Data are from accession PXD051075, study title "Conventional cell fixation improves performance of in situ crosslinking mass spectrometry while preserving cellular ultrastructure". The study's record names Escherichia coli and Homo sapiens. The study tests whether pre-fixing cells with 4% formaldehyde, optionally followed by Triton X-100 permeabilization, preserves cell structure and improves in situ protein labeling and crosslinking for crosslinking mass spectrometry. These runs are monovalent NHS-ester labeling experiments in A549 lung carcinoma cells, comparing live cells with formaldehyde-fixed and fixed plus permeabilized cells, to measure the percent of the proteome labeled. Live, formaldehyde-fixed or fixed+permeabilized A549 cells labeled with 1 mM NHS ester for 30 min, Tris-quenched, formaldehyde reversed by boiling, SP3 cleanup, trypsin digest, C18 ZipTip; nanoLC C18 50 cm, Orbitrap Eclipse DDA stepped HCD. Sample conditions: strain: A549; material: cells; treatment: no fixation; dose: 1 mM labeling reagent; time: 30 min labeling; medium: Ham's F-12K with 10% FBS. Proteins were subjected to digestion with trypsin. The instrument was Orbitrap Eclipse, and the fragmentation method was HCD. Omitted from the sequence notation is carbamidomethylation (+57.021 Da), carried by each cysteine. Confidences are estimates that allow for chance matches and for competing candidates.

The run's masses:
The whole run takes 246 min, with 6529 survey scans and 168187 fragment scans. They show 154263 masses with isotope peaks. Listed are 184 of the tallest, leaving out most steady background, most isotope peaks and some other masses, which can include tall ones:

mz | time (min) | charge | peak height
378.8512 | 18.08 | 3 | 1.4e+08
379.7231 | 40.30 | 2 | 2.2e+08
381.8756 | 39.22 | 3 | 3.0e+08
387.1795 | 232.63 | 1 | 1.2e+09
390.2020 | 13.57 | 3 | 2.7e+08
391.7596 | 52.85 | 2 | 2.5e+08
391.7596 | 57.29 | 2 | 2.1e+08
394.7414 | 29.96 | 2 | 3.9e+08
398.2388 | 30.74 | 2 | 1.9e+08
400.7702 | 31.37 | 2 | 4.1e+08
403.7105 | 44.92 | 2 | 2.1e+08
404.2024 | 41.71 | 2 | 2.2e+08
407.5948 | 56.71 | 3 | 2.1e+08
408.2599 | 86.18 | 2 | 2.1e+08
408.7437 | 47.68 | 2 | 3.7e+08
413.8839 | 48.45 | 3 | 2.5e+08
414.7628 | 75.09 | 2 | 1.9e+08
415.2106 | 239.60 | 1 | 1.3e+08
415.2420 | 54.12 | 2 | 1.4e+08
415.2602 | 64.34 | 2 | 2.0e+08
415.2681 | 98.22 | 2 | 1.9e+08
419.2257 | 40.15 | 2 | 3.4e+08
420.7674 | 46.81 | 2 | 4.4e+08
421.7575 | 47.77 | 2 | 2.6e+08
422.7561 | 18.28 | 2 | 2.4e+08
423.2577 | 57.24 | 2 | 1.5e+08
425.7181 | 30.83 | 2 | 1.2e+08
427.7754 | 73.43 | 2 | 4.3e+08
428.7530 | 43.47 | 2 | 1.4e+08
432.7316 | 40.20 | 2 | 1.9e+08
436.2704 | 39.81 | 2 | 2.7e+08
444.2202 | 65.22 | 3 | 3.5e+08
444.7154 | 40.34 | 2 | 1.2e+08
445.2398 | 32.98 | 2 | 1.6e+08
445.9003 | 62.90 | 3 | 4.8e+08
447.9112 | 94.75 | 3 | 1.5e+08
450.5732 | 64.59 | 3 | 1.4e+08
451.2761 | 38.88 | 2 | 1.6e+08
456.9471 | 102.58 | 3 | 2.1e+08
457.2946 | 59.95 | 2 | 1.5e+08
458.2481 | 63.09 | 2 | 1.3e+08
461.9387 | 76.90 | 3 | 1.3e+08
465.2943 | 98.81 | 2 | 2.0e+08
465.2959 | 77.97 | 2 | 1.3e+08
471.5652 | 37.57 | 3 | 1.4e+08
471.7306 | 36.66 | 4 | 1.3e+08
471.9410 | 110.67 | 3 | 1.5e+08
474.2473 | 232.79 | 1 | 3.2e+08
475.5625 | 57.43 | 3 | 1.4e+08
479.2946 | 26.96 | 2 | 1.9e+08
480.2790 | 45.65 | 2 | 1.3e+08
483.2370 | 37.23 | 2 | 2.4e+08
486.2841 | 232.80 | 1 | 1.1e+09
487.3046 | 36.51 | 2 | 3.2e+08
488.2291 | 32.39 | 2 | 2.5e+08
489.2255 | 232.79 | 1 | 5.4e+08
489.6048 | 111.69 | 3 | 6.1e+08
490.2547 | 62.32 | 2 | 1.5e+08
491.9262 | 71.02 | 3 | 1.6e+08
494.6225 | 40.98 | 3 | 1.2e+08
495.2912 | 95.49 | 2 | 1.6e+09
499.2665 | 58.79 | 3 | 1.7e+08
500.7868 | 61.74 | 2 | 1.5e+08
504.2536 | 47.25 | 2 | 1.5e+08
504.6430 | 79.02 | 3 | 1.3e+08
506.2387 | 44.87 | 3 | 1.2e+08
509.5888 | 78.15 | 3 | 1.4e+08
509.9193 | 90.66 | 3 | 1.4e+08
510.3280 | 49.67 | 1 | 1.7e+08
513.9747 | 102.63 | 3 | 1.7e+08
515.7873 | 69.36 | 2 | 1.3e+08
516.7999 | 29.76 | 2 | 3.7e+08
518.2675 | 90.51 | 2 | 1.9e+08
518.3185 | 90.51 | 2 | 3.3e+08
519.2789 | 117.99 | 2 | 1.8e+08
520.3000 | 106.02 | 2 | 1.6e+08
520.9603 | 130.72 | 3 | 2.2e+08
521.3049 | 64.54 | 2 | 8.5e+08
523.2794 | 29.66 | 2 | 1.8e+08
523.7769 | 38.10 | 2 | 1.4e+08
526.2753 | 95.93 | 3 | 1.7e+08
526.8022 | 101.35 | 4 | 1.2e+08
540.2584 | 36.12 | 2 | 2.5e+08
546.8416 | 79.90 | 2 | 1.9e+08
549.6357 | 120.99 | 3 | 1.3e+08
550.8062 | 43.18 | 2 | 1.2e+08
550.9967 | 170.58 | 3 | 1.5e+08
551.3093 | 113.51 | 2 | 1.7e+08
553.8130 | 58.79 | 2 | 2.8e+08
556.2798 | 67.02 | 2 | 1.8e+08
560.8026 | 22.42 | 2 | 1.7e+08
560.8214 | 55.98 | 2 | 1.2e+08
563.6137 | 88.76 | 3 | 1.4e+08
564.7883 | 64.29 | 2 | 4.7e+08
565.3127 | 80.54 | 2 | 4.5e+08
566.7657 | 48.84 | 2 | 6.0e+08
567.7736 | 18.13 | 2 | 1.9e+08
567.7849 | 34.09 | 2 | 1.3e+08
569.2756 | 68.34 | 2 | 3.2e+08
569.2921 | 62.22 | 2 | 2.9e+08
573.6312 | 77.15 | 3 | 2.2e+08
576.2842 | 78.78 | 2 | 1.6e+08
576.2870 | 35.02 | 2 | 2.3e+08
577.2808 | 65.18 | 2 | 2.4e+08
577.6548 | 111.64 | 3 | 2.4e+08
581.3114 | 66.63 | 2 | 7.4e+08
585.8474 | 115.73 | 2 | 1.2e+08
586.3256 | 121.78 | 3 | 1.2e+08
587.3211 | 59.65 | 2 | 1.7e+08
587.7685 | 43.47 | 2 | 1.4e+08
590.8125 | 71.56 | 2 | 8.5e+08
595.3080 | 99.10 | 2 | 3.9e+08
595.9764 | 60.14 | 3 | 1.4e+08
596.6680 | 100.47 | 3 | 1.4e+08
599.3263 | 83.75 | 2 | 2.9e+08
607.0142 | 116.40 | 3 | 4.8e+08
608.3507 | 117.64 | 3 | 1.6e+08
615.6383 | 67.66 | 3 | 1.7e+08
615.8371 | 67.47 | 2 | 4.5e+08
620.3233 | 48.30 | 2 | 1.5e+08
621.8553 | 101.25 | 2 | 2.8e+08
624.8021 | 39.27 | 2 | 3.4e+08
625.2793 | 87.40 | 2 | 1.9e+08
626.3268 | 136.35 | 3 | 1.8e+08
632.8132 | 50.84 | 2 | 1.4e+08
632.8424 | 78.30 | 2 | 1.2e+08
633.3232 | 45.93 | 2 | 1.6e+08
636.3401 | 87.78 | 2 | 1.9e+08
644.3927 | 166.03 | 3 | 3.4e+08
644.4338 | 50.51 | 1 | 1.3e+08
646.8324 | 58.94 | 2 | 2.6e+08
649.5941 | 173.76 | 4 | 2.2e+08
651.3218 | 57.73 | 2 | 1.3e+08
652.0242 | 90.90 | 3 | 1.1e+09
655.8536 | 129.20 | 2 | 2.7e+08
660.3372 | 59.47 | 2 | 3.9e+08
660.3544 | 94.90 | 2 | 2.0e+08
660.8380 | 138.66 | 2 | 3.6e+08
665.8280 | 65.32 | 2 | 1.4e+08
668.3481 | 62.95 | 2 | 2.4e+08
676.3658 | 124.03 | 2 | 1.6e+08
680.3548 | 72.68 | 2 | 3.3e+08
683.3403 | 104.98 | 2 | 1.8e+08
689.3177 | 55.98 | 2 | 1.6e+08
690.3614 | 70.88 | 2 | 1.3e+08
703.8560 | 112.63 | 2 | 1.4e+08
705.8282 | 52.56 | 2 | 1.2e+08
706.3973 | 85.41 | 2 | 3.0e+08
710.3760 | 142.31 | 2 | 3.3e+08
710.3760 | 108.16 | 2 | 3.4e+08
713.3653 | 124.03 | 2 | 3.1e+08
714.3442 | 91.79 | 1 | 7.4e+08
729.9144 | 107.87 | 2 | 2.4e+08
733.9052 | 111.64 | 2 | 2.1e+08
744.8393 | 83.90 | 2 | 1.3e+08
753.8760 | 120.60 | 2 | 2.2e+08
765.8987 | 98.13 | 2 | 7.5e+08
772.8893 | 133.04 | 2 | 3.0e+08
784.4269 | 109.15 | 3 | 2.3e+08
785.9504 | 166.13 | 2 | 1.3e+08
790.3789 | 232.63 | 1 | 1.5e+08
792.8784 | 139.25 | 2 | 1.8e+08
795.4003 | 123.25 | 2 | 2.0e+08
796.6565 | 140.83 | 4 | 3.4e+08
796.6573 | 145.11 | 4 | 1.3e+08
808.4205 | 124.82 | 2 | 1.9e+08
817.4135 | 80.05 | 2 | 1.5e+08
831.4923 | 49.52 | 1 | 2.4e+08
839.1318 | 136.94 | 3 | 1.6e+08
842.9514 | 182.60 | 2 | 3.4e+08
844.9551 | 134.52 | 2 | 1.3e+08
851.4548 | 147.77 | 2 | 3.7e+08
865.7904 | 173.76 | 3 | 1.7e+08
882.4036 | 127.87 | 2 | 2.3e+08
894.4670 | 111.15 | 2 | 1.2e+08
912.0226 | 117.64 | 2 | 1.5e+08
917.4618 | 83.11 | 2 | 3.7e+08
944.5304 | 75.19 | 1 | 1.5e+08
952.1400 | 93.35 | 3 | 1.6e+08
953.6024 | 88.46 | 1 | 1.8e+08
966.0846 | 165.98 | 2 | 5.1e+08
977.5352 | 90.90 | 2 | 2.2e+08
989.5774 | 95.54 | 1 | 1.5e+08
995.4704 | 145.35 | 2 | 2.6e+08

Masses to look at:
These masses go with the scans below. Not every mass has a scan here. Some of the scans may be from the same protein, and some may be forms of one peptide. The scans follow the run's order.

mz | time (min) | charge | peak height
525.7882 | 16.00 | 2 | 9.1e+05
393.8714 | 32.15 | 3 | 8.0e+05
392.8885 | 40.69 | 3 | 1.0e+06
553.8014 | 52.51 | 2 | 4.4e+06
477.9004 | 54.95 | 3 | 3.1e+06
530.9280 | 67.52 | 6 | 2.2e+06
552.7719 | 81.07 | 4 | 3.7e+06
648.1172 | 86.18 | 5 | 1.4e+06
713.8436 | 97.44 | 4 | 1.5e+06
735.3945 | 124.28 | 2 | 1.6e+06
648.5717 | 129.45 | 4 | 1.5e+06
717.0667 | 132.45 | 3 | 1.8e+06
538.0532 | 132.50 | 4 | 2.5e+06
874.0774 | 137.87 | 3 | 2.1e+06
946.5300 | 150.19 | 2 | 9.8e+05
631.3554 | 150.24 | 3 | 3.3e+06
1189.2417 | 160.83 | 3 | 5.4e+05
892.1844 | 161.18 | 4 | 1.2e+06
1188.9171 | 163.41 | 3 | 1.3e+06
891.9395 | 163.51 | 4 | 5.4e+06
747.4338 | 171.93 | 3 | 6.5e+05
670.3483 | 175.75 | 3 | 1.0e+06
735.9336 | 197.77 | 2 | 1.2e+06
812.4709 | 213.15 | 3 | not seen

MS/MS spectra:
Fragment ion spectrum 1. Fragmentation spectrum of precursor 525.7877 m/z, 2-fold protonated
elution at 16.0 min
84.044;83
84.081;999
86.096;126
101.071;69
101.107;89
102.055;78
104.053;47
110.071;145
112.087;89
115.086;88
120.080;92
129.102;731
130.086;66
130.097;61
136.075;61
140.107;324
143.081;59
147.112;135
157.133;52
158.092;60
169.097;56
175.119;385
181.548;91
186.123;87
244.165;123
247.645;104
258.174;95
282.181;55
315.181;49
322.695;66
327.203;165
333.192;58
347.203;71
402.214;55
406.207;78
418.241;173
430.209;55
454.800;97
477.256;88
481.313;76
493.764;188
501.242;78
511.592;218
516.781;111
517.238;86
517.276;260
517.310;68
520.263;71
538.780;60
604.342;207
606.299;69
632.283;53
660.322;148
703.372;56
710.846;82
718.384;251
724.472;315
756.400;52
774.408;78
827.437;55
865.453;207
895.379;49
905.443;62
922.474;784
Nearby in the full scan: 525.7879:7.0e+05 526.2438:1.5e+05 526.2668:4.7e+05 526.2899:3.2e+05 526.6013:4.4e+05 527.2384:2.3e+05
Peak annotations: {"84.081": "immonium K-NH3", "101.107": "a1", "112.087": "immonium R-NH3", "120.080": "immonium F", "158.092": "y1-NH3", "169.097": "b2-NH3", "175.119": "y1", "186.123": "b2", "315.181": "b3-H2O", "333.192": "b3", "347.203": "y3", "418.241": "y4", "430.209": "b4-NH3", "516.781": "prec-H2O++", "517.238": "b5-NH3", "517.276": "prec-NH3++", "517.310": "y5", "604.342": "y6", "718.384": "y7", "865.453": "y8", "905.443": "y9-NH3", "922.474": "y9"}
Candidates, best first:
* KGFNSVATAR (almost certain, 99%)

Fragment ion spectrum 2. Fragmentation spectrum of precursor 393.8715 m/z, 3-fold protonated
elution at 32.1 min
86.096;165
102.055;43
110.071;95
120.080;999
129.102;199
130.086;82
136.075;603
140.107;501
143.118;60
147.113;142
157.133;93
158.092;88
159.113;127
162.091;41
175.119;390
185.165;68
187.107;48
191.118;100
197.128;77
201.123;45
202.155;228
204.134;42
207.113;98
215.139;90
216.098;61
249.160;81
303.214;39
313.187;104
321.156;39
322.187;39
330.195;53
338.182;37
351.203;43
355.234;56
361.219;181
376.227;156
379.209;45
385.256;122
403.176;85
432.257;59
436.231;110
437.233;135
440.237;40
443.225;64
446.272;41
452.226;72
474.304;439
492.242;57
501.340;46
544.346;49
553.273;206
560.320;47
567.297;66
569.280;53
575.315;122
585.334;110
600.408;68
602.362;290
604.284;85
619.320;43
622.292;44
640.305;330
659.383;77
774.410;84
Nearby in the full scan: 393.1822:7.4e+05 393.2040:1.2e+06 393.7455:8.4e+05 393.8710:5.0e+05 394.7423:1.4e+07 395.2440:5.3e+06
Peak annotations: {"86.096": "immonium L/I", "102.055": "immonium E", "129.102": "y1-H2O", "130.086": "y1-NH3", "136.075": "immonium Y", "147.113": "y1", "249.160": "a2", "303.214": "y2", "330.195": "y6++", "432.257": "y3", "443.225": "y8-H2O++", "452.226": "y8++", "585.334": "y5-NH3", "602.362": "y5", "659.383": "y6", "774.410": "y7"}
Candidates, best first:
* YLEDGGLERK (almost certain, 99%)

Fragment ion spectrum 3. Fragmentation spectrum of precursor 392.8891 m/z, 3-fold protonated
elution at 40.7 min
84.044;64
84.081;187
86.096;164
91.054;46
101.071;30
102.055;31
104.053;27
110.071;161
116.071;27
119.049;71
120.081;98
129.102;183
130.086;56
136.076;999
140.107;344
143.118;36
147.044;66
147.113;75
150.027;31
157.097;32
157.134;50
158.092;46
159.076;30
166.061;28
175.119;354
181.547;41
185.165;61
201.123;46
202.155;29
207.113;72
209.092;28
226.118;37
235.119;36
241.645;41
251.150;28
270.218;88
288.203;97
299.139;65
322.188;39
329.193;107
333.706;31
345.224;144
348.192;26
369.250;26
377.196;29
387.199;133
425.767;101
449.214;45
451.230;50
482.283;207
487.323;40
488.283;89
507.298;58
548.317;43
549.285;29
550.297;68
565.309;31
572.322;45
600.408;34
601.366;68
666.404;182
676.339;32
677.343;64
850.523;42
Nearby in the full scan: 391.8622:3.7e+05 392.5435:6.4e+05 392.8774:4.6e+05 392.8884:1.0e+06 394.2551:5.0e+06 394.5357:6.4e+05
Peak annotations: {"86.096": "immonium L/I", "110.071": "immonium H", "136.076": "immonium Y", "158.092": "y1-NH3", "175.119": "y1", "241.645": "y4++", "288.203": "y2", "299.139": "a2", "322.188": "internal K[Propionyl]H", "333.706": "y5++", "345.224": "y3", "348.192": "b4++", "369.250": "internal K[Propionyl]K[Propionyl]", "425.767": "y6++", "482.283": "y4", "507.298": "y7++", "666.404": "y5", "850.523": "y6"}
Candidates, best first:
* YYK[Propionyl]K[Propionyl]HGIR (highly likely, 90%)

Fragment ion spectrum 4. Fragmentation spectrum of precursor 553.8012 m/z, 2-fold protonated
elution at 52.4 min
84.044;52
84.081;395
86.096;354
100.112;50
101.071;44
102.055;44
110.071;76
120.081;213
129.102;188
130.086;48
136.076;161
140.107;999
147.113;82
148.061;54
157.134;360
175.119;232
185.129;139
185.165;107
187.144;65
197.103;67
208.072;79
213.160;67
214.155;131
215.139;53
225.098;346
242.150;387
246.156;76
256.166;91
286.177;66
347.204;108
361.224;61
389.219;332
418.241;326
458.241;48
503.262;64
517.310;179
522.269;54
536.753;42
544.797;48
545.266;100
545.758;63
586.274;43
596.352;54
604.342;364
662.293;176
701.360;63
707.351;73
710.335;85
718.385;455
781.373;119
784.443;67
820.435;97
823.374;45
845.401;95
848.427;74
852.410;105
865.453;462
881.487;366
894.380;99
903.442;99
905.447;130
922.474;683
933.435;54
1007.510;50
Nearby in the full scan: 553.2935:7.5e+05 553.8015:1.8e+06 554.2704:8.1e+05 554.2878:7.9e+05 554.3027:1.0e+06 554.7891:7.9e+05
Peak annotations: {"120.081": "immonium F", "157.134": "a1", "175.119": "y1", "214.155": "a2", "242.150": "b2", "246.156": "y2", "347.204": "y3", "361.224": "a3", "389.219": "b3", "418.241": "y4", "503.262": "b4", "517.310": "y5", "544.797": "prec-H2O++", "604.342": "y6", "701.360": "y7-NH3", "718.385": "y7", "848.427": "y8-NH3", "865.453": "y8", "905.447": "y9-NH3", "922.474": "y9"}
Candidates, best first:
* K[Propionyl]GFNSVATAR (about even, 45%)
* [Propionyl]-KGFNSVATAR (about even, 45%)

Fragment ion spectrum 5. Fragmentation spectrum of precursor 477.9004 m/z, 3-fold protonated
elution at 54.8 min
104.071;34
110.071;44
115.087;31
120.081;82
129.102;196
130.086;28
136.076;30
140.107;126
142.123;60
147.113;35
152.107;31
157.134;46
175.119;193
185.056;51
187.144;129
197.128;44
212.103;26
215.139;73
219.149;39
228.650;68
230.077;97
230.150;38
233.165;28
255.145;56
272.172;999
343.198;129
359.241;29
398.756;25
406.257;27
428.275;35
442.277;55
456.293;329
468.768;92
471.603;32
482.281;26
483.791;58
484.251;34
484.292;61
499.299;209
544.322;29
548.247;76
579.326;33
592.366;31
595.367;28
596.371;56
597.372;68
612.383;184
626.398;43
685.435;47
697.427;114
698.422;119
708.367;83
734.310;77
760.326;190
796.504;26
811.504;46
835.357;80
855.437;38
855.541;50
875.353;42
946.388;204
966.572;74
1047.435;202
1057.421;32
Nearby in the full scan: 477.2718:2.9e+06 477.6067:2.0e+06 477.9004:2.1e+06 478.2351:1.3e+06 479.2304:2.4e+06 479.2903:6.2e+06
Peak annotations: {"120.081": "immonium F", "175.119": "y1", "187.144": "a2", "197.128": "b2-H2O", "215.139": "b2", "255.145": "y2-NH3", "272.172": "y2", "484.251": "y4", "548.247": "internal DFRE"}
Candidates, best first:
* LTADFREDPDPR (less likely, 25%)
* EQEM[Oxidation]AENKPK[Propionyl]R (less likely, 10%)
* something unlisted (more likely than not, 65%)

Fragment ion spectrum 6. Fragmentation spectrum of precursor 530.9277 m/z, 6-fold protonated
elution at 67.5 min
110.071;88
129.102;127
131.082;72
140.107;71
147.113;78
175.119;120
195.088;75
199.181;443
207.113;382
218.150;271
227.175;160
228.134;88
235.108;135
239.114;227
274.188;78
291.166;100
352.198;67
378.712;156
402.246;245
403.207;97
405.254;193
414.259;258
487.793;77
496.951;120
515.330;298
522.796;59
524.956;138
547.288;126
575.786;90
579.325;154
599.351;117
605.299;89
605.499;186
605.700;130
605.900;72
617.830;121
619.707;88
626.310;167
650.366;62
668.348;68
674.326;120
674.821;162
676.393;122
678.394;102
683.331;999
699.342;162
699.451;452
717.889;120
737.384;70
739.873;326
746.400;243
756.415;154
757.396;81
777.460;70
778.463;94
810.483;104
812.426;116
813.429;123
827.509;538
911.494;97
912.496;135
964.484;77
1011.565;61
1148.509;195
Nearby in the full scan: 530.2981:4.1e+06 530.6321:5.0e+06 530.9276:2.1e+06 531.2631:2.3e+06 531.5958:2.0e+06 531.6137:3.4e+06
Peak annotations: {"110.071": "immonium H", "131.082": "a2", "175.119": "y1", "403.207": "y6++", "668.348": "y5", "737.384": "b13++"}
Candidates, best first:
* SAAREDDSIRPFKVETSDEEIHDLHQR (about even, 60%)
* something unlisted (about even, 40%)

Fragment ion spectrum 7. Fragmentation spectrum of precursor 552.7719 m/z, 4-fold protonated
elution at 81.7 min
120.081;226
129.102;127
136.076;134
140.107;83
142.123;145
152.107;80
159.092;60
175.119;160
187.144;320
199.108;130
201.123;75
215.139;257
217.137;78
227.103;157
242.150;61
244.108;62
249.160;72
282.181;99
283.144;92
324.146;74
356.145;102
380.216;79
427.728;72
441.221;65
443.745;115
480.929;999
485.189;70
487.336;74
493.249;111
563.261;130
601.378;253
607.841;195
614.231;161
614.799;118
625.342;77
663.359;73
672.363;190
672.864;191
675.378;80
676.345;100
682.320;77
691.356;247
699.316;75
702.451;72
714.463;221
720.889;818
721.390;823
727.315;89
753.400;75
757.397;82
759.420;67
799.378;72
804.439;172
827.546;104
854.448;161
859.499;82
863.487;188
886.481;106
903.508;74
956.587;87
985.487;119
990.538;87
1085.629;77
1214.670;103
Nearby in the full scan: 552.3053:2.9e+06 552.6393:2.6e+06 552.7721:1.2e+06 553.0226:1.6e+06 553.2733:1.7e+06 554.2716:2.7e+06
Peak annotations: {"120.081": "immonium F", "136.076": "immonium Y", "159.092": "immonium W", "175.119": "y1", "283.144": "a2", "427.728": "y6++", "441.221": "y3", "493.249": "y7++", "614.799": "y9++", "625.342": "y4", "682.320": "b5", "753.400": "y5", "854.448": "y6", "985.487": "y7"}
Candidates, best first:
* FYKENLGQGWMTQK[Propionyl]HER (more likely than not, 75%)
* something unlisted (less likely, 25%)

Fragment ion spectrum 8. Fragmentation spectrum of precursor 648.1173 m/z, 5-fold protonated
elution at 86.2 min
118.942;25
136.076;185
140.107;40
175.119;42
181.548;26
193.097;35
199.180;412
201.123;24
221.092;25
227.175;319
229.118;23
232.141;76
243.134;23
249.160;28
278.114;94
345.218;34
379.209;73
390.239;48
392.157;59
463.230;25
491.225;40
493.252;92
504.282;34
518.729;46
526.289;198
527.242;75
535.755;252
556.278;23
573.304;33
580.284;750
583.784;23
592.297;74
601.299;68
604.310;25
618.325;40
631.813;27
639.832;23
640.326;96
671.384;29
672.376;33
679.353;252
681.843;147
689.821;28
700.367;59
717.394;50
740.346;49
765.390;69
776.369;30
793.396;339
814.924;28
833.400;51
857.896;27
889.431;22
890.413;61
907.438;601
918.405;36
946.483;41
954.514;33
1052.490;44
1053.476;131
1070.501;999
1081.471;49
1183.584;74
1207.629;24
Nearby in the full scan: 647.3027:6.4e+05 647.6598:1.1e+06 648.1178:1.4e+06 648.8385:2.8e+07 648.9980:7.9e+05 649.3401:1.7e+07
Peak annotations: {"175.119": "y1", "580.284": "y9-NH3++", "689.821": "y11++", "740.346": "y12++", "765.390": "b13++", "814.924": "b14++"}
Candidates, best first:
* SAAREDDSIRPFK[Propionyl]VETSDEEIHDLHQR (less likely, 30%)
* something unlisted (more likely than not, 70%)

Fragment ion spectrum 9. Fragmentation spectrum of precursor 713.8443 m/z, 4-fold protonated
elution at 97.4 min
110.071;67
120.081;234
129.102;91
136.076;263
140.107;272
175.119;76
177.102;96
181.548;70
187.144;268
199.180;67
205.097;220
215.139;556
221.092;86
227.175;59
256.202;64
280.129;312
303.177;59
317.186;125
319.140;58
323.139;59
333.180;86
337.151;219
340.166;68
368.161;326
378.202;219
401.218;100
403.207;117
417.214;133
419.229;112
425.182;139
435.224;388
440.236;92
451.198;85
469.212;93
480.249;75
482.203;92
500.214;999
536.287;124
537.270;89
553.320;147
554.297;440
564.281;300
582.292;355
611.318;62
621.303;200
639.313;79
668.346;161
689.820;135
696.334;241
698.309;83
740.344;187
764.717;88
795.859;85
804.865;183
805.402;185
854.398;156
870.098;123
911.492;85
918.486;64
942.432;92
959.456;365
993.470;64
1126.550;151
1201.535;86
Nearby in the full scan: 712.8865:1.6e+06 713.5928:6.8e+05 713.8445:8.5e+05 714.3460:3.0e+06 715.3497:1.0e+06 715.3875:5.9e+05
Peak annotations: {"110.071": "immonium H", "120.081": "immonium F", "175.119": "y1", "303.177": "y2", "403.207": "y6++", "440.236": "y3", "553.320": "y4", "668.346": "y5", "689.820": "y11++", "698.309": "b6-H2O", "740.344": "y12++", "764.717": "y18+++", "795.859": "y13-H2O++", "804.865": "y13++", "805.402": "y6", "854.398": "y14++", "918.486": "y7", "942.432": "b8-H2O", "1126.550": "b9-H2O"}
Candidates, best first:
* EDDSIRPFK[Propionyl]VETSDEEIHDLHQR picked at isotope +1 (highly likely, 90%)

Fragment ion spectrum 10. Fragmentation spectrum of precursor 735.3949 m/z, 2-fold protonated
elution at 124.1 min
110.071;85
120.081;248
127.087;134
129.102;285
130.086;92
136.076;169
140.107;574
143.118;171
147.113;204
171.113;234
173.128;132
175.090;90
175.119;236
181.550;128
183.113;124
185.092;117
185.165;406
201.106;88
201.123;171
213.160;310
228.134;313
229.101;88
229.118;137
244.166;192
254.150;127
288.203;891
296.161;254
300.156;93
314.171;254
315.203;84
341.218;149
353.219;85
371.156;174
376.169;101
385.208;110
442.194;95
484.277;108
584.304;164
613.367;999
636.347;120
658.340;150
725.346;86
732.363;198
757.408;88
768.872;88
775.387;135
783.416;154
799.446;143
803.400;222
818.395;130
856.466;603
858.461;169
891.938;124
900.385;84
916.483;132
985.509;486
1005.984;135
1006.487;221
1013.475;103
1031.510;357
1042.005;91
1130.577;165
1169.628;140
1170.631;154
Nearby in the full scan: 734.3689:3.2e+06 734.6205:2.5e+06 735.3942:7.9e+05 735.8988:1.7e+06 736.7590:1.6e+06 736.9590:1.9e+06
Peak annotations: {"143.118": "a2", "171.113": "b2", "175.119": "y1", "288.203": "y2", "300.156": "b3", "385.208": "internal AEK[Propionyl]", "484.277": "b4", "613.367": "y5", "799.446": "y6", "856.466": "y7", "985.509": "y8", "1169.628": "y9", "1170.631": "y9 iso1"}
Candidates, best first:
* VAEK[Propionyl]EGWPLDIR picked at isotope +1 (highly likely, 90%)

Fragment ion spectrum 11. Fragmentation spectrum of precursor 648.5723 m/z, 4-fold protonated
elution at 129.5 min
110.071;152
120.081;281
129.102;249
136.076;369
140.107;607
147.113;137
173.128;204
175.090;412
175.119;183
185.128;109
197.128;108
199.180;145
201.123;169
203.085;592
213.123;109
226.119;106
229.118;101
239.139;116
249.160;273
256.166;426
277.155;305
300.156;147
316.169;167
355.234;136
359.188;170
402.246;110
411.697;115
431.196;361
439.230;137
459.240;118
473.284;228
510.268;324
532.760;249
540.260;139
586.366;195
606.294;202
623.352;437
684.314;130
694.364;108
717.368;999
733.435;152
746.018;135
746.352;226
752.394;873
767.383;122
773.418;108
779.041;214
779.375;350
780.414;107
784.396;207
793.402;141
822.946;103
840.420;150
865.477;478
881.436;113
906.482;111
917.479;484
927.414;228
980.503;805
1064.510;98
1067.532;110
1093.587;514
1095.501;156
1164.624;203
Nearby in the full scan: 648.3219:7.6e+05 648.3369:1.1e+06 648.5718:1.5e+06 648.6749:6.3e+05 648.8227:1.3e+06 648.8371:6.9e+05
Peak annotations: {"110.071": "immonium H", "120.081": "immonium F", "129.102": "y1-H2O", "136.076": "immonium Y", "147.113": "y1", "239.139": "b2-NH3", "256.166": "b2", "355.234": "b3", "459.240": "y7++", "746.018": "y18+++", "746.352": "y18+++ iso1", "767.383": "y12++", "779.041": "y19+++", "779.375": "y19+++ iso1", "780.414": "y6", "840.420": "y20+++", "917.479": "y7"}
Candidates, best first:
* AK[Propionyl]VAMSHFEPNEYIHYDLLEK picked at isotope +1 (about even, 40%)
* something unlisted (about even, 60%)

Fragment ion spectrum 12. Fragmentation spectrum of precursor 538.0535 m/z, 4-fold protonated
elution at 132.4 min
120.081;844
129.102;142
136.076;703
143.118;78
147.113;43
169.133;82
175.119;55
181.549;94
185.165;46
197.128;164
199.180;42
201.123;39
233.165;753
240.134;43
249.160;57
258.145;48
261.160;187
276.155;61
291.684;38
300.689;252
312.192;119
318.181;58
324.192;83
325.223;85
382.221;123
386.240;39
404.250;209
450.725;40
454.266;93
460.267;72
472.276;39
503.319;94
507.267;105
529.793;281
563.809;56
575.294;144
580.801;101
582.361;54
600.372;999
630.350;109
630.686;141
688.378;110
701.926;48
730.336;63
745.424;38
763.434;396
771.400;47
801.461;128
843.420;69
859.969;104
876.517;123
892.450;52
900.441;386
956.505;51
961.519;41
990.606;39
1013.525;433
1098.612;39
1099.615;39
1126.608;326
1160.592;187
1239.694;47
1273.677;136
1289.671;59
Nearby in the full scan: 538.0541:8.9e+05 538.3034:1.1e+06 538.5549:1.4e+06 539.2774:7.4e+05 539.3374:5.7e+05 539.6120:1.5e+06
Peak annotations: {"120.081": "immonium F", "129.102": "y1-H2O", "136.076": "immonium Y", "147.113": "y1", "169.133": "internal PV-CO", "197.128": "internal PV", "233.165": "a2", "258.145": "y2-H2O", "261.160": "b2", "276.155": "y2", "291.684": "y5-H2O++", "300.689": "y5++", "318.181": "b3", "325.223": "internal PVK", "382.221": "y6++", "386.240": "y3-H2O", "404.250": "y3", "454.266": "internal PVKE", "503.319": "y4", "580.801": "b10++", "582.361": "y5-H2O", "600.372": "y5", "630.350": "y16+++", "630.686": "y16+++ iso1", "745.424": "y6-H2O", "763.434": "y6", "859.969": "y14++", "876.517": "y7", "1160.592": "b10", "1273.677": "b11"}
Candidates, best first:
* FLGLTERDVELLYPVKEK (almost certain, 99%)

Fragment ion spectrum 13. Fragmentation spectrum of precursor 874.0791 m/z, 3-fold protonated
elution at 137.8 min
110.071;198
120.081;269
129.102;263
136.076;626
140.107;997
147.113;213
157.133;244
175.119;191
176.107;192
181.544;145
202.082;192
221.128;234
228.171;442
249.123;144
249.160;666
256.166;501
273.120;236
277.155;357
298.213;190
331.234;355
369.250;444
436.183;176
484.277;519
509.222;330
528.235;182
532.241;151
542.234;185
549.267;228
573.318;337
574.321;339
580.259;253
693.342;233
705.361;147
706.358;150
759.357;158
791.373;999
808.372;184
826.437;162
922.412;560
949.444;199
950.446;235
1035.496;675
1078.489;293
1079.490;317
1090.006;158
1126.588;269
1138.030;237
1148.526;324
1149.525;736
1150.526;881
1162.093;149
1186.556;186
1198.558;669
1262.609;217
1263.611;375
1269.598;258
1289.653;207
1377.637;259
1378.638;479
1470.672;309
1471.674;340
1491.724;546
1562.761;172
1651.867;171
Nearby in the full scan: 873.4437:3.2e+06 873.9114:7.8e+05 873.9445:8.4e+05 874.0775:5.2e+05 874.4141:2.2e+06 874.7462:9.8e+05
Peak annotations: {"110.071": "immonium H", "120.081": "immonium F", "129.102": "y1-H2O", "136.076": "immonium Y", "147.113": "y1", "221.128": "a2", "249.123": "b2", "331.234": "y2", "791.373": "y19+++", "1126.588": "y9", "1138.030": "y18++", "1186.556": "y19++", "1289.653": "y10"}
Candidates, best first:
* FTPPLEDSCFHYGFNSNYLK[Propionyl]K (about even, 40%)
* something unlisted (about even, 60%)

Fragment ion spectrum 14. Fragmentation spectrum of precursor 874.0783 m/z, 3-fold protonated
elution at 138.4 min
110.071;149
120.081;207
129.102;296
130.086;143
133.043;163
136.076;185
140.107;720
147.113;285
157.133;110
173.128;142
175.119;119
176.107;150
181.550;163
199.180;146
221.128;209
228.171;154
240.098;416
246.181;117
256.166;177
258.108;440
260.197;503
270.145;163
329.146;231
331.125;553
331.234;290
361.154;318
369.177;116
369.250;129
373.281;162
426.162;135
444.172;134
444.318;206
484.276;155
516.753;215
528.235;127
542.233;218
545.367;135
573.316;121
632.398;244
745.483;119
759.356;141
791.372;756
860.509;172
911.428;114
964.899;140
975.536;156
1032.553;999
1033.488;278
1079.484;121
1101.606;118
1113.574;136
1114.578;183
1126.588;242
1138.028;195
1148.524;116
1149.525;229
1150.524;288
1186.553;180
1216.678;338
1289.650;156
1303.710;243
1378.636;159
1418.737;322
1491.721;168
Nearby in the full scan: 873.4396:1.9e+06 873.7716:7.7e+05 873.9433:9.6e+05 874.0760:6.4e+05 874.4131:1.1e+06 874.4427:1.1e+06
Peak annotations: {"110.071": "immonium H", "120.081": "immonium F", "129.102": "y1-H2O", "130.086": "y1-NH3", "133.043": "immonium C(cam)", "136.076": "immonium Y", "147.113": "y1", "221.128": "a2", "331.234": "y2", "444.318": "y3", "791.372": "y19+++", "1126.588": "y9", "1138.028": "y18++", "1186.553": "y19++", "1289.650": "y10"}
Candidates, best first:
* FTPPLEDSCFHYGFNSNYLK[Propionyl]K (about even, 40%)
* something unlisted (about even, 60%)

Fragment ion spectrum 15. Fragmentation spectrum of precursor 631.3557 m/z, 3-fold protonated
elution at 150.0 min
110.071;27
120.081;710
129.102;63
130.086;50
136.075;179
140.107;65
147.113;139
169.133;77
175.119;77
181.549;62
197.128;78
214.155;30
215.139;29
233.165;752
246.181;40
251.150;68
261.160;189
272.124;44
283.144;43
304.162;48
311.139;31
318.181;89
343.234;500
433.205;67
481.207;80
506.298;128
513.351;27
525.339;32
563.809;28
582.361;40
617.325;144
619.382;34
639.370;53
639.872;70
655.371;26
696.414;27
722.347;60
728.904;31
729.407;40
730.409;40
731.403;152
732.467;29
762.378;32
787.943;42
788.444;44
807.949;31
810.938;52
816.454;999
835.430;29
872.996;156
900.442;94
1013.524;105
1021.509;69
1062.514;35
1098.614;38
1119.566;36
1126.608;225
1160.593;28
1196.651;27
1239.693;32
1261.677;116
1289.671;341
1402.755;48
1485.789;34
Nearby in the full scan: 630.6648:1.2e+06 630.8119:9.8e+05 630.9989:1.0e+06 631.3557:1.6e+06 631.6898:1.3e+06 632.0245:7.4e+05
Relative to scan 12, the neutral mass is about 257.14 Da lighter. The peaks in common include scan 12's b2, b3, b10 and y1. Shifted by that mass, divided by the ion's charge: that scan's y4 to 246.181 (y2 here), y5 to 343.234 (y3 here), y6 to 506.298 (y4 here), y7 to 619.382 (y5 here), y14++ to 731.403 (y12++ here).
Peak annotations: {"120.081": "immonium F", "129.102": "y1-H2O", "130.086": "y1-NH3", "136.075": "immonium Y", "147.113": "y1", "169.133": "internal PV-CO", "197.128": "internal PV", "215.139": "internal LT", "233.165": "a2", "246.181": "y2", "261.160": "b2", "318.181": "b3", "343.234": "y3", "506.298": "y4", "619.382": "y5", "731.403": "y12++", "732.467": "y6", "787.943": "y13++", "788.444": "y13++ iso1", "816.454": "y14++", "872.996": "y15++", "1160.593": "b10"}
Candidates, best first:
* FLGLTERDVELLYPVK (almost certain, 99%)

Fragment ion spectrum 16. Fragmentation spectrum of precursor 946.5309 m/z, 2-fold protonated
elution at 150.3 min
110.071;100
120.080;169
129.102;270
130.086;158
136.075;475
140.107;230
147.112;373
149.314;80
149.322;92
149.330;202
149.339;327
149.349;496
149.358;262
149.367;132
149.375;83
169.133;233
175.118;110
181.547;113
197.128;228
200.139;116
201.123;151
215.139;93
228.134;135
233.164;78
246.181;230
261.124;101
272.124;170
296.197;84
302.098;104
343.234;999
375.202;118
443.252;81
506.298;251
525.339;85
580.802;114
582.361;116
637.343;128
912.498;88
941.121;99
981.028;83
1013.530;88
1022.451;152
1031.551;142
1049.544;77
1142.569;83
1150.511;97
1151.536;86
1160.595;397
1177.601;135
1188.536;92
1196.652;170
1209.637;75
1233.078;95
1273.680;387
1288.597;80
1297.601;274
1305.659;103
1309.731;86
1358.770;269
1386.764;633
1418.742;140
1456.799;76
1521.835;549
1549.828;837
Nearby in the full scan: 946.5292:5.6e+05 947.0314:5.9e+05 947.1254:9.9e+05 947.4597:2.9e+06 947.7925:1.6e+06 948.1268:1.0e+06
Same neutral mass as scan 15, in a different charge state and at about the same time. Recurring here: that scan's b10, y1, y2, y3 and y4.
Peak annotations: {"120.080": "immonium F", "129.102": "y1-H2O", "130.086": "y1-NH3", "136.075": "immonium Y", "147.112": "y1", "169.133": "internal PV-CO", "197.128": "internal PV", "215.139": "internal LT", "233.164": "a2", "246.181": "y2", "261.124": "internal YP", "343.234": "y3", "506.298": "y4", "580.802": "b10++", "637.343": "b11++", "1031.551": "b9", "1160.595": "b10", "1273.680": "b11", "1358.770": "a12", "1386.764": "b12", "1521.835": "a13", "1549.828": "b13"}
Candidates, best first:
* FLGLTERDVELLYPVK (highly likely, 90%)

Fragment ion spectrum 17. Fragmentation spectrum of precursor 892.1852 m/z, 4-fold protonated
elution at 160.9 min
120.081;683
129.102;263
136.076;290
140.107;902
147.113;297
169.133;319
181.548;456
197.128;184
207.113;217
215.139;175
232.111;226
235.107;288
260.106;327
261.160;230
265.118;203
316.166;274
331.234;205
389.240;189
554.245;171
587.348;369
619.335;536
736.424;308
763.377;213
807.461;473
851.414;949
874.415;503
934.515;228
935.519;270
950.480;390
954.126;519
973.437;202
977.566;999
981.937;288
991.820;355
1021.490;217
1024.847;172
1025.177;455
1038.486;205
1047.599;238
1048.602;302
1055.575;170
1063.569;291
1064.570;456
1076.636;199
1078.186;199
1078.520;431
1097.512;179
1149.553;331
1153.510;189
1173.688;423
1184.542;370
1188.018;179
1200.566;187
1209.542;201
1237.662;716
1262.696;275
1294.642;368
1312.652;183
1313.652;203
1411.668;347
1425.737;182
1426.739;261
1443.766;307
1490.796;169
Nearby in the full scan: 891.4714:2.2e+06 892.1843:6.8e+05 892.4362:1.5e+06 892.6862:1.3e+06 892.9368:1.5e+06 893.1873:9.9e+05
Peak annotations: {"129.102": "y1-H2O", "136.076": "immonium Y", "147.113": "y1", "389.240": "y3", "587.348": "y11++", "736.424": "y6", "807.461": "y7", "977.566": "y9", "981.937": "b18++", "1038.486": "b19++", "1076.636": "y10", "1153.510": "b21++", "1173.688": "y11", "1188.018": "b22-H2O++"}
Candidates, best first:
* ESGYMHIQCTKPDTVGSALN[Deamidated]DSPVGLAAYILEK (highly likely, 85%)
* something unlisted (less likely, 15%)

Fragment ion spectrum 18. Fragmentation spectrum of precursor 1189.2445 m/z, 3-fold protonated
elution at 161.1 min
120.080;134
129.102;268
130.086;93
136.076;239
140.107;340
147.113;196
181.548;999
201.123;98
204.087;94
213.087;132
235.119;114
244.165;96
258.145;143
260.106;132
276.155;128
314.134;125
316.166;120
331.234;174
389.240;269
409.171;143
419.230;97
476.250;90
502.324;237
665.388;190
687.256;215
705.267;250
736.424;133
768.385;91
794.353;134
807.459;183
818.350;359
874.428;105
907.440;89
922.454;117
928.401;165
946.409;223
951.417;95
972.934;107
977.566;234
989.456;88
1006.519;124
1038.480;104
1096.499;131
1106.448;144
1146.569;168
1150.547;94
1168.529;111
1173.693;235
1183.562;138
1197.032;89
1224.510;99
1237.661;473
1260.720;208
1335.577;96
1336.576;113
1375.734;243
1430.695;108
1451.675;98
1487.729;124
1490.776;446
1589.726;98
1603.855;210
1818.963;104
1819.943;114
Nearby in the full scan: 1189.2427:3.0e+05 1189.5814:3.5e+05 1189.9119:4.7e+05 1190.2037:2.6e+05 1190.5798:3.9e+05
The same neutral mass as scan 17, in a different charge state and at about the same time. The peaks in common include scan 17's b19++, y1, y3, y6, y7, y9 and y11.
Peak annotations: {"129.102": "y1-H2O", "130.086": "y1-NH3", "136.076": "immonium Y", "147.113": "y1", "201.123": "internal TV", "213.087": "internal PD", "258.145": "y2-H2O", "276.155": "y2", "314.134": "internal PDT", "389.240": "y3", "419.230": "internal LAAY", "502.324": "y4", "665.388": "y5", "687.256": "b6-H2O", "705.267": "b6", "736.424": "y6", "807.459": "y7", "818.350": "b7", "928.401": "b8-H2O", "946.409": "b8", "972.934": "b18-H2O++", "977.566": "y9", "1038.480": "b19++", "1106.448": "b9", "1173.693": "y11", "1183.562": "prec-NH3+++", "1197.032": "b22++", "1260.720": "y12", "1335.577": "b11", "1336.576": "b11 iso1", "1375.734": "y13", "1490.776": "y14", "1603.855": "y15", "1818.963": "y18"}
Candidates, best first:
* ESGYMHIQCTKPDTVGSALN[Deamidated]DSPVGLAAYILEK (almost certain, 98%)

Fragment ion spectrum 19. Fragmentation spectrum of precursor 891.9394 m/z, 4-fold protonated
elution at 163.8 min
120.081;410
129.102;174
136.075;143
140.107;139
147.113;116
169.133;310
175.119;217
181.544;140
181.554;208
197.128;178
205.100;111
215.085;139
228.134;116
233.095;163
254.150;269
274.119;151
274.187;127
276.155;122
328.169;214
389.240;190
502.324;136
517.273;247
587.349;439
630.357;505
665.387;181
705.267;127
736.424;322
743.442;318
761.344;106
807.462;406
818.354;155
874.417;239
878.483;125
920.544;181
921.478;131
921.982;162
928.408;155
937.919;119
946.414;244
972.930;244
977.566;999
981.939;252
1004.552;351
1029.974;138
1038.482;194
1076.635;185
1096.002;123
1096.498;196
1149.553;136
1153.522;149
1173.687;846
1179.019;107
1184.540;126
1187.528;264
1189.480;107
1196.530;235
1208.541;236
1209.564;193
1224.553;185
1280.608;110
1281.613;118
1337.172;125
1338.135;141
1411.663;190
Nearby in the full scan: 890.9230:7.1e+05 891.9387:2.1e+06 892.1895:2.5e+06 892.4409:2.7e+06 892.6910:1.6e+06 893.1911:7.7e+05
Compared with scan 18, this peptide measures about 0.98 Da lighter. Recurring here: that scan's y2, y3, y4, y5, y6, y7, y9 and y11. Moved by the same mass, divided by the ion's charge: scan 18's b22++ to 1196.530.
Peak annotations: {"129.102": "y1-H2O", "136.075": "immonium Y", "147.113": "y1", "169.133": "internal PV-CO", "197.128": "internal PV", "228.134": "internal LN", "254.150": "internal PVG", "276.155": "y2", "389.240": "y3", "502.324": "y4", "587.349": "y11++", "665.387": "y5", "705.267": "b6", "736.424": "y6", "807.462": "y7", "818.354": "b7", "920.544": "y8", "946.414": "b8", "972.930": "b18-H2O++", "977.566": "y9", "981.939": "b18++", "1029.974": "b19-NH3++", "1038.482": "b19++", "1076.635": "y10", "1173.687": "y11", "1187.528": "b22-H2O++", "1189.480": "b10-H2O", "1196.530": "b22++"}
Candidates, best first:
* ESGYMHIQCTKPDTVGSALNDSPVGLAAYILEK (almost certain, 99%)

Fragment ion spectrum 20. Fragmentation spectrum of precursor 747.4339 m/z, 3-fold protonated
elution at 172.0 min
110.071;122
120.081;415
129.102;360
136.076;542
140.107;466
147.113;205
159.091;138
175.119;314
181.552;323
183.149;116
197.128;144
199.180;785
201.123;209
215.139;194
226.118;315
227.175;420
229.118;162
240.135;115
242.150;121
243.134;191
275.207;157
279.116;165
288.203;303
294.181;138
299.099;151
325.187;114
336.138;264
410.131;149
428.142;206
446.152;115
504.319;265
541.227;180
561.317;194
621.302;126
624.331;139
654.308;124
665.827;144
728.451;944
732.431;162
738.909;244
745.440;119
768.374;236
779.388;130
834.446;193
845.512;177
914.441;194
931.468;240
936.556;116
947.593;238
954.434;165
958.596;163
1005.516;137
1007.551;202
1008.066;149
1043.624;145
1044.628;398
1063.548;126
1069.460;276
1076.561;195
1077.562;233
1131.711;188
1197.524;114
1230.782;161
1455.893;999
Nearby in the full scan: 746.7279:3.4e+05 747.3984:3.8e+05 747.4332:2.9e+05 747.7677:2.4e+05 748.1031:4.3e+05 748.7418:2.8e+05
Peak annotations: {"120.081": "immonium F", "129.102": "y1-H2O", "147.113": "y1", "199.180": "a2", "227.175": "b2", "275.207": "y2", "325.187": "internal PQV", "446.152": "internal EDNS", "624.331": "internal PQVK[Propionyl]D", "654.308": "b6-H2O", "728.451": "y12++", "768.374": "b7-NH3", "947.593": "y8", "1131.711": "y9", "1230.782": "y10", "1455.893": "y12"}
Candidates, best first:
* ILEDNSIPQVK[Propionyl]DIIFAIKK (about even, 40%)
* something unlisted (about even, 60%)

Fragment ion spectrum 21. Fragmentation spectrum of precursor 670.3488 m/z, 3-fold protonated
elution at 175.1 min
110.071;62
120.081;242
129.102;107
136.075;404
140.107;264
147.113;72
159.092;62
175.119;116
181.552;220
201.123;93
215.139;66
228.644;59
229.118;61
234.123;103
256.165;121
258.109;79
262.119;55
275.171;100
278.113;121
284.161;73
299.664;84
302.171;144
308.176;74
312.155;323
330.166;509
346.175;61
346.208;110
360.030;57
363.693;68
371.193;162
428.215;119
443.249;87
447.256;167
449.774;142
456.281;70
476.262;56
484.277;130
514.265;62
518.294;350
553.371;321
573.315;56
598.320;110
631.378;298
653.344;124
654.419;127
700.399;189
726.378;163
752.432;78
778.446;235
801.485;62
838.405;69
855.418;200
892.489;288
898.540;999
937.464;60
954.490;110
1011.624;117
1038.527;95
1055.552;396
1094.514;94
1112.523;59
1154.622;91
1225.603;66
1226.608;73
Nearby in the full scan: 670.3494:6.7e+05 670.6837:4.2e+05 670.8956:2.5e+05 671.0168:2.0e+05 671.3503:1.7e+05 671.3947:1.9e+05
Peak annotations: {"120.081": "immonium F", "129.102": "y1-H2O", "136.075": "immonium Y", "147.113": "y1", "201.123": "y2-NH3", "229.118": "internal DI", "234.123": "internal NF-CO", "256.165": "b2", "258.109": "internal QE", "262.119": "internal NF", "275.171": "y3", "278.113": "internal YN", "299.664": "b5++", "346.208": "y4", "363.693": "b6++", "371.193": "b3", "428.215": "b7++", "447.256": "y5", "456.281": "a4", "484.277": "b4", "518.294": "y6", "598.320": "b5", "631.378": "y7", "726.378": "b6", "778.446": "y8", "855.418": "b7", "892.489": "y9", "937.464": "b8-NH3", "954.490": "b8", "1038.527": "y10-NH3", "1055.552": "y10", "1154.622": "y11"}
Candidates, best first:
* AK[Propionyl]DINQEVYNFLATAGAK (highly likely, 85%)
* something unlisted (less likely, 15%)

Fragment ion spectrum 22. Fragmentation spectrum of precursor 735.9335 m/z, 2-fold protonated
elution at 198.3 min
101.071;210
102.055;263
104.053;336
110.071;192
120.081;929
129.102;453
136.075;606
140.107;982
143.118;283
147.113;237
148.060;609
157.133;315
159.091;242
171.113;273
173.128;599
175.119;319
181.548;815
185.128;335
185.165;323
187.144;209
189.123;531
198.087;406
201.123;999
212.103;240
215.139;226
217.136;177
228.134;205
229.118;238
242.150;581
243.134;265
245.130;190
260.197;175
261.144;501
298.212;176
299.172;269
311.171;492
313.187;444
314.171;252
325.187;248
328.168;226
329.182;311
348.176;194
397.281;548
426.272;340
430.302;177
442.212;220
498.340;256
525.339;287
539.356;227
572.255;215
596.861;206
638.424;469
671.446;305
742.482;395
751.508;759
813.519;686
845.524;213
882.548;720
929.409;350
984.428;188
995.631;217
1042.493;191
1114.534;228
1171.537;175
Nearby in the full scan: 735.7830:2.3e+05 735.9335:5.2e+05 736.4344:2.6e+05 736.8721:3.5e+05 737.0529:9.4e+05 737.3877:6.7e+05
Peak annotations: {"101.071": "immonium Q", "102.055": "immonium E", "104.053": "immonium M", "148.060": "y1", "185.165": "a2", "243.134": "y2-H2O", "261.144": "y2", "311.171": "internal LQS-H2O", "329.182": "internal LQS", "348.176": "y3", "397.281": "b3", "426.272": "internal LK[Propionyl]Q", "525.339": "b4", "539.356": "internal LK[Propionyl]QL", "596.861": "b10-H2O++", "638.424": "b5", "751.508": "b6", "882.548": "b7", "995.631": "b8"}
Candidates, best first:
* VLK[Propionyl]QLLMLQSLE (highly likely, 90%)

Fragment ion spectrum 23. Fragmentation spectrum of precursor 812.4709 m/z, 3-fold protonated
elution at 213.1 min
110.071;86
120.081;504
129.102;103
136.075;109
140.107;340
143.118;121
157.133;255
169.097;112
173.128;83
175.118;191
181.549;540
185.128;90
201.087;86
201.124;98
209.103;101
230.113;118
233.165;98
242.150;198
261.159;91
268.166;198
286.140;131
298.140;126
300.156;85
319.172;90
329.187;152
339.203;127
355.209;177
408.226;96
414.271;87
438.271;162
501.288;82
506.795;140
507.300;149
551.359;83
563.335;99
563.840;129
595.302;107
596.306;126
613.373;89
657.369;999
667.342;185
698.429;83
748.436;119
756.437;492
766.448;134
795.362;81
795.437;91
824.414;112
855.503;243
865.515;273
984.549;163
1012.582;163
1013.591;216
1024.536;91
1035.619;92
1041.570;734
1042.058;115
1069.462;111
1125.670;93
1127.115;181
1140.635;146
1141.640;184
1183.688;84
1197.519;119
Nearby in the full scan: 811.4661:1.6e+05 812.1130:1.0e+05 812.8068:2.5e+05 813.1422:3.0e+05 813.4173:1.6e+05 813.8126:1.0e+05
Peak annotations: {"120.081": "immonium F", "143.118": "a2", "169.097": "internal PA", "175.118": "y1", "233.165": "internal FL-CO", "242.150": "internal AGL", "261.159": "internal FL", "268.166": "b3", "286.140": "internal VGE", "319.172": "y3", "329.187": "y7++", "339.203": "b4", "438.271": "b5", "551.359": "b6", "657.369": "y7", "748.436": "b9-H2O", "756.437": "y8", "766.448": "b9", "855.503": "y9", "984.549": "y10", "1024.536": "y11-NH3", "1035.619": "b12", "1041.570": "y11", "1140.635": "y12", "1141.640": "y12 iso1"}
Candidates, best first:
* AVPAVLGSAGLVFLVGEVVPAAVSGR (almost certain, 98%)

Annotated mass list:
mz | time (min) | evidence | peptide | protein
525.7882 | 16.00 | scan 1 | KGFNSVATAR | EPHX1
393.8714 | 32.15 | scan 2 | YLEDGGLERK | EPHX1
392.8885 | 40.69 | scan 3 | YYK[Propionyl]K[Propionyl]HGIR | ACO2
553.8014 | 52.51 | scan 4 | K[Propionyl]GFNSVATAR (site uncertain) | EPHX1
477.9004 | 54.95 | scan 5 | LTADFREDPDPR (only a guess) | -
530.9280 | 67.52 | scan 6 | SAAREDDSIRPFKVETSDEEIHDLHQR (uncertain) | EPHX1, if the peptide is right
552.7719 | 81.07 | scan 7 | FYKENLGQGWMTQK[Propionyl]HER (uncertain) | EPHX1, if the peptide is right
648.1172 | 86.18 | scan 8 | SAAREDDSIRPFK[Propionyl]VETSDEEIHDLHQR (only a guess) | EPHX1, if the peptide is right
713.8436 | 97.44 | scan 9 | EDDSIRPFK[Propionyl]VETSDEEIHDLHQR picked at isotope +1 | EPHX1
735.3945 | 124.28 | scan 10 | VAEK[Propionyl]EGWPLDIR picked at isotope +1 | ACO2
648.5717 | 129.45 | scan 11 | AK[Propionyl]VAMSHFEPNEYIHYDLLEK picked at isotope +1 (only a guess) | ACO2, if the peptide is right
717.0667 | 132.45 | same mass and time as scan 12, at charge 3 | FLGLTERDVELLYPVKEK | EPHX1
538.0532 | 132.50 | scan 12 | FLGLTERDVELLYPVKEK | EPHX1
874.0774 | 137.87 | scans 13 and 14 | FTPPLEDSCFHYGFNSNYLK[Propionyl]K (only a guess) | EPHX1, if the peptide is right
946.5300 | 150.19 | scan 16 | FLGLTERDVELLYPVK | EPHX1
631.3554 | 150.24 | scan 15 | FLGLTERDVELLYPVK | EPHX1
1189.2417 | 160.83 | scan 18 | ESGYMHIQCTKPDTVGSALN[Deamidated]DSPVGLAAYILEK | EPHX1
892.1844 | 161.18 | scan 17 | ESGYMHIQCTKPDTVGSALN[Deamidated]DSPVGLAAYILEK | EPHX1
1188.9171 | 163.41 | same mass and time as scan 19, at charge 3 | ESGYMHIQCTKPDTVGSALNDSPVGLAAYILEK | EPHX1
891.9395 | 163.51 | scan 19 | ESGYMHIQCTKPDTVGSALNDSPVGLAAYILEK | EPHX1
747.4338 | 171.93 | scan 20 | ILEDNSIPQVK[Propionyl]DIIFAIKK (only a guess) | PDHB, if the peptide is right
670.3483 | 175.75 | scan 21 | AK[Propionyl]DINQEVYNFLATAGAK | ACO2
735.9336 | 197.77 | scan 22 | VLK[Propionyl]QLLMLQSLE | AP2S1
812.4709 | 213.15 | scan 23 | AVPAVLGSAGLVFLVGEVVPAAVSGR | CNNM3

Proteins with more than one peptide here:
- Scans 1, 2, 4, 9, 12, 15, 16, 17, 18 and 19: 6 peptides of Epoxide hydrolase 1 (EPHX1, P07099). These scans cover residues 44-66, 197-206, 271-288, 296-328 and 339-348 of its 455 residues. Scans 6, 7, 8, 13 and 14 may belong here too.
- Scans 3, 10 and 21: 3 peptides of Aconitate hydratase, mitochondrial (ACO2, Q99798). These scans cover residues 143-160, 367-378 and 649-656 of its 780 residues. Scan 11 may belong here too.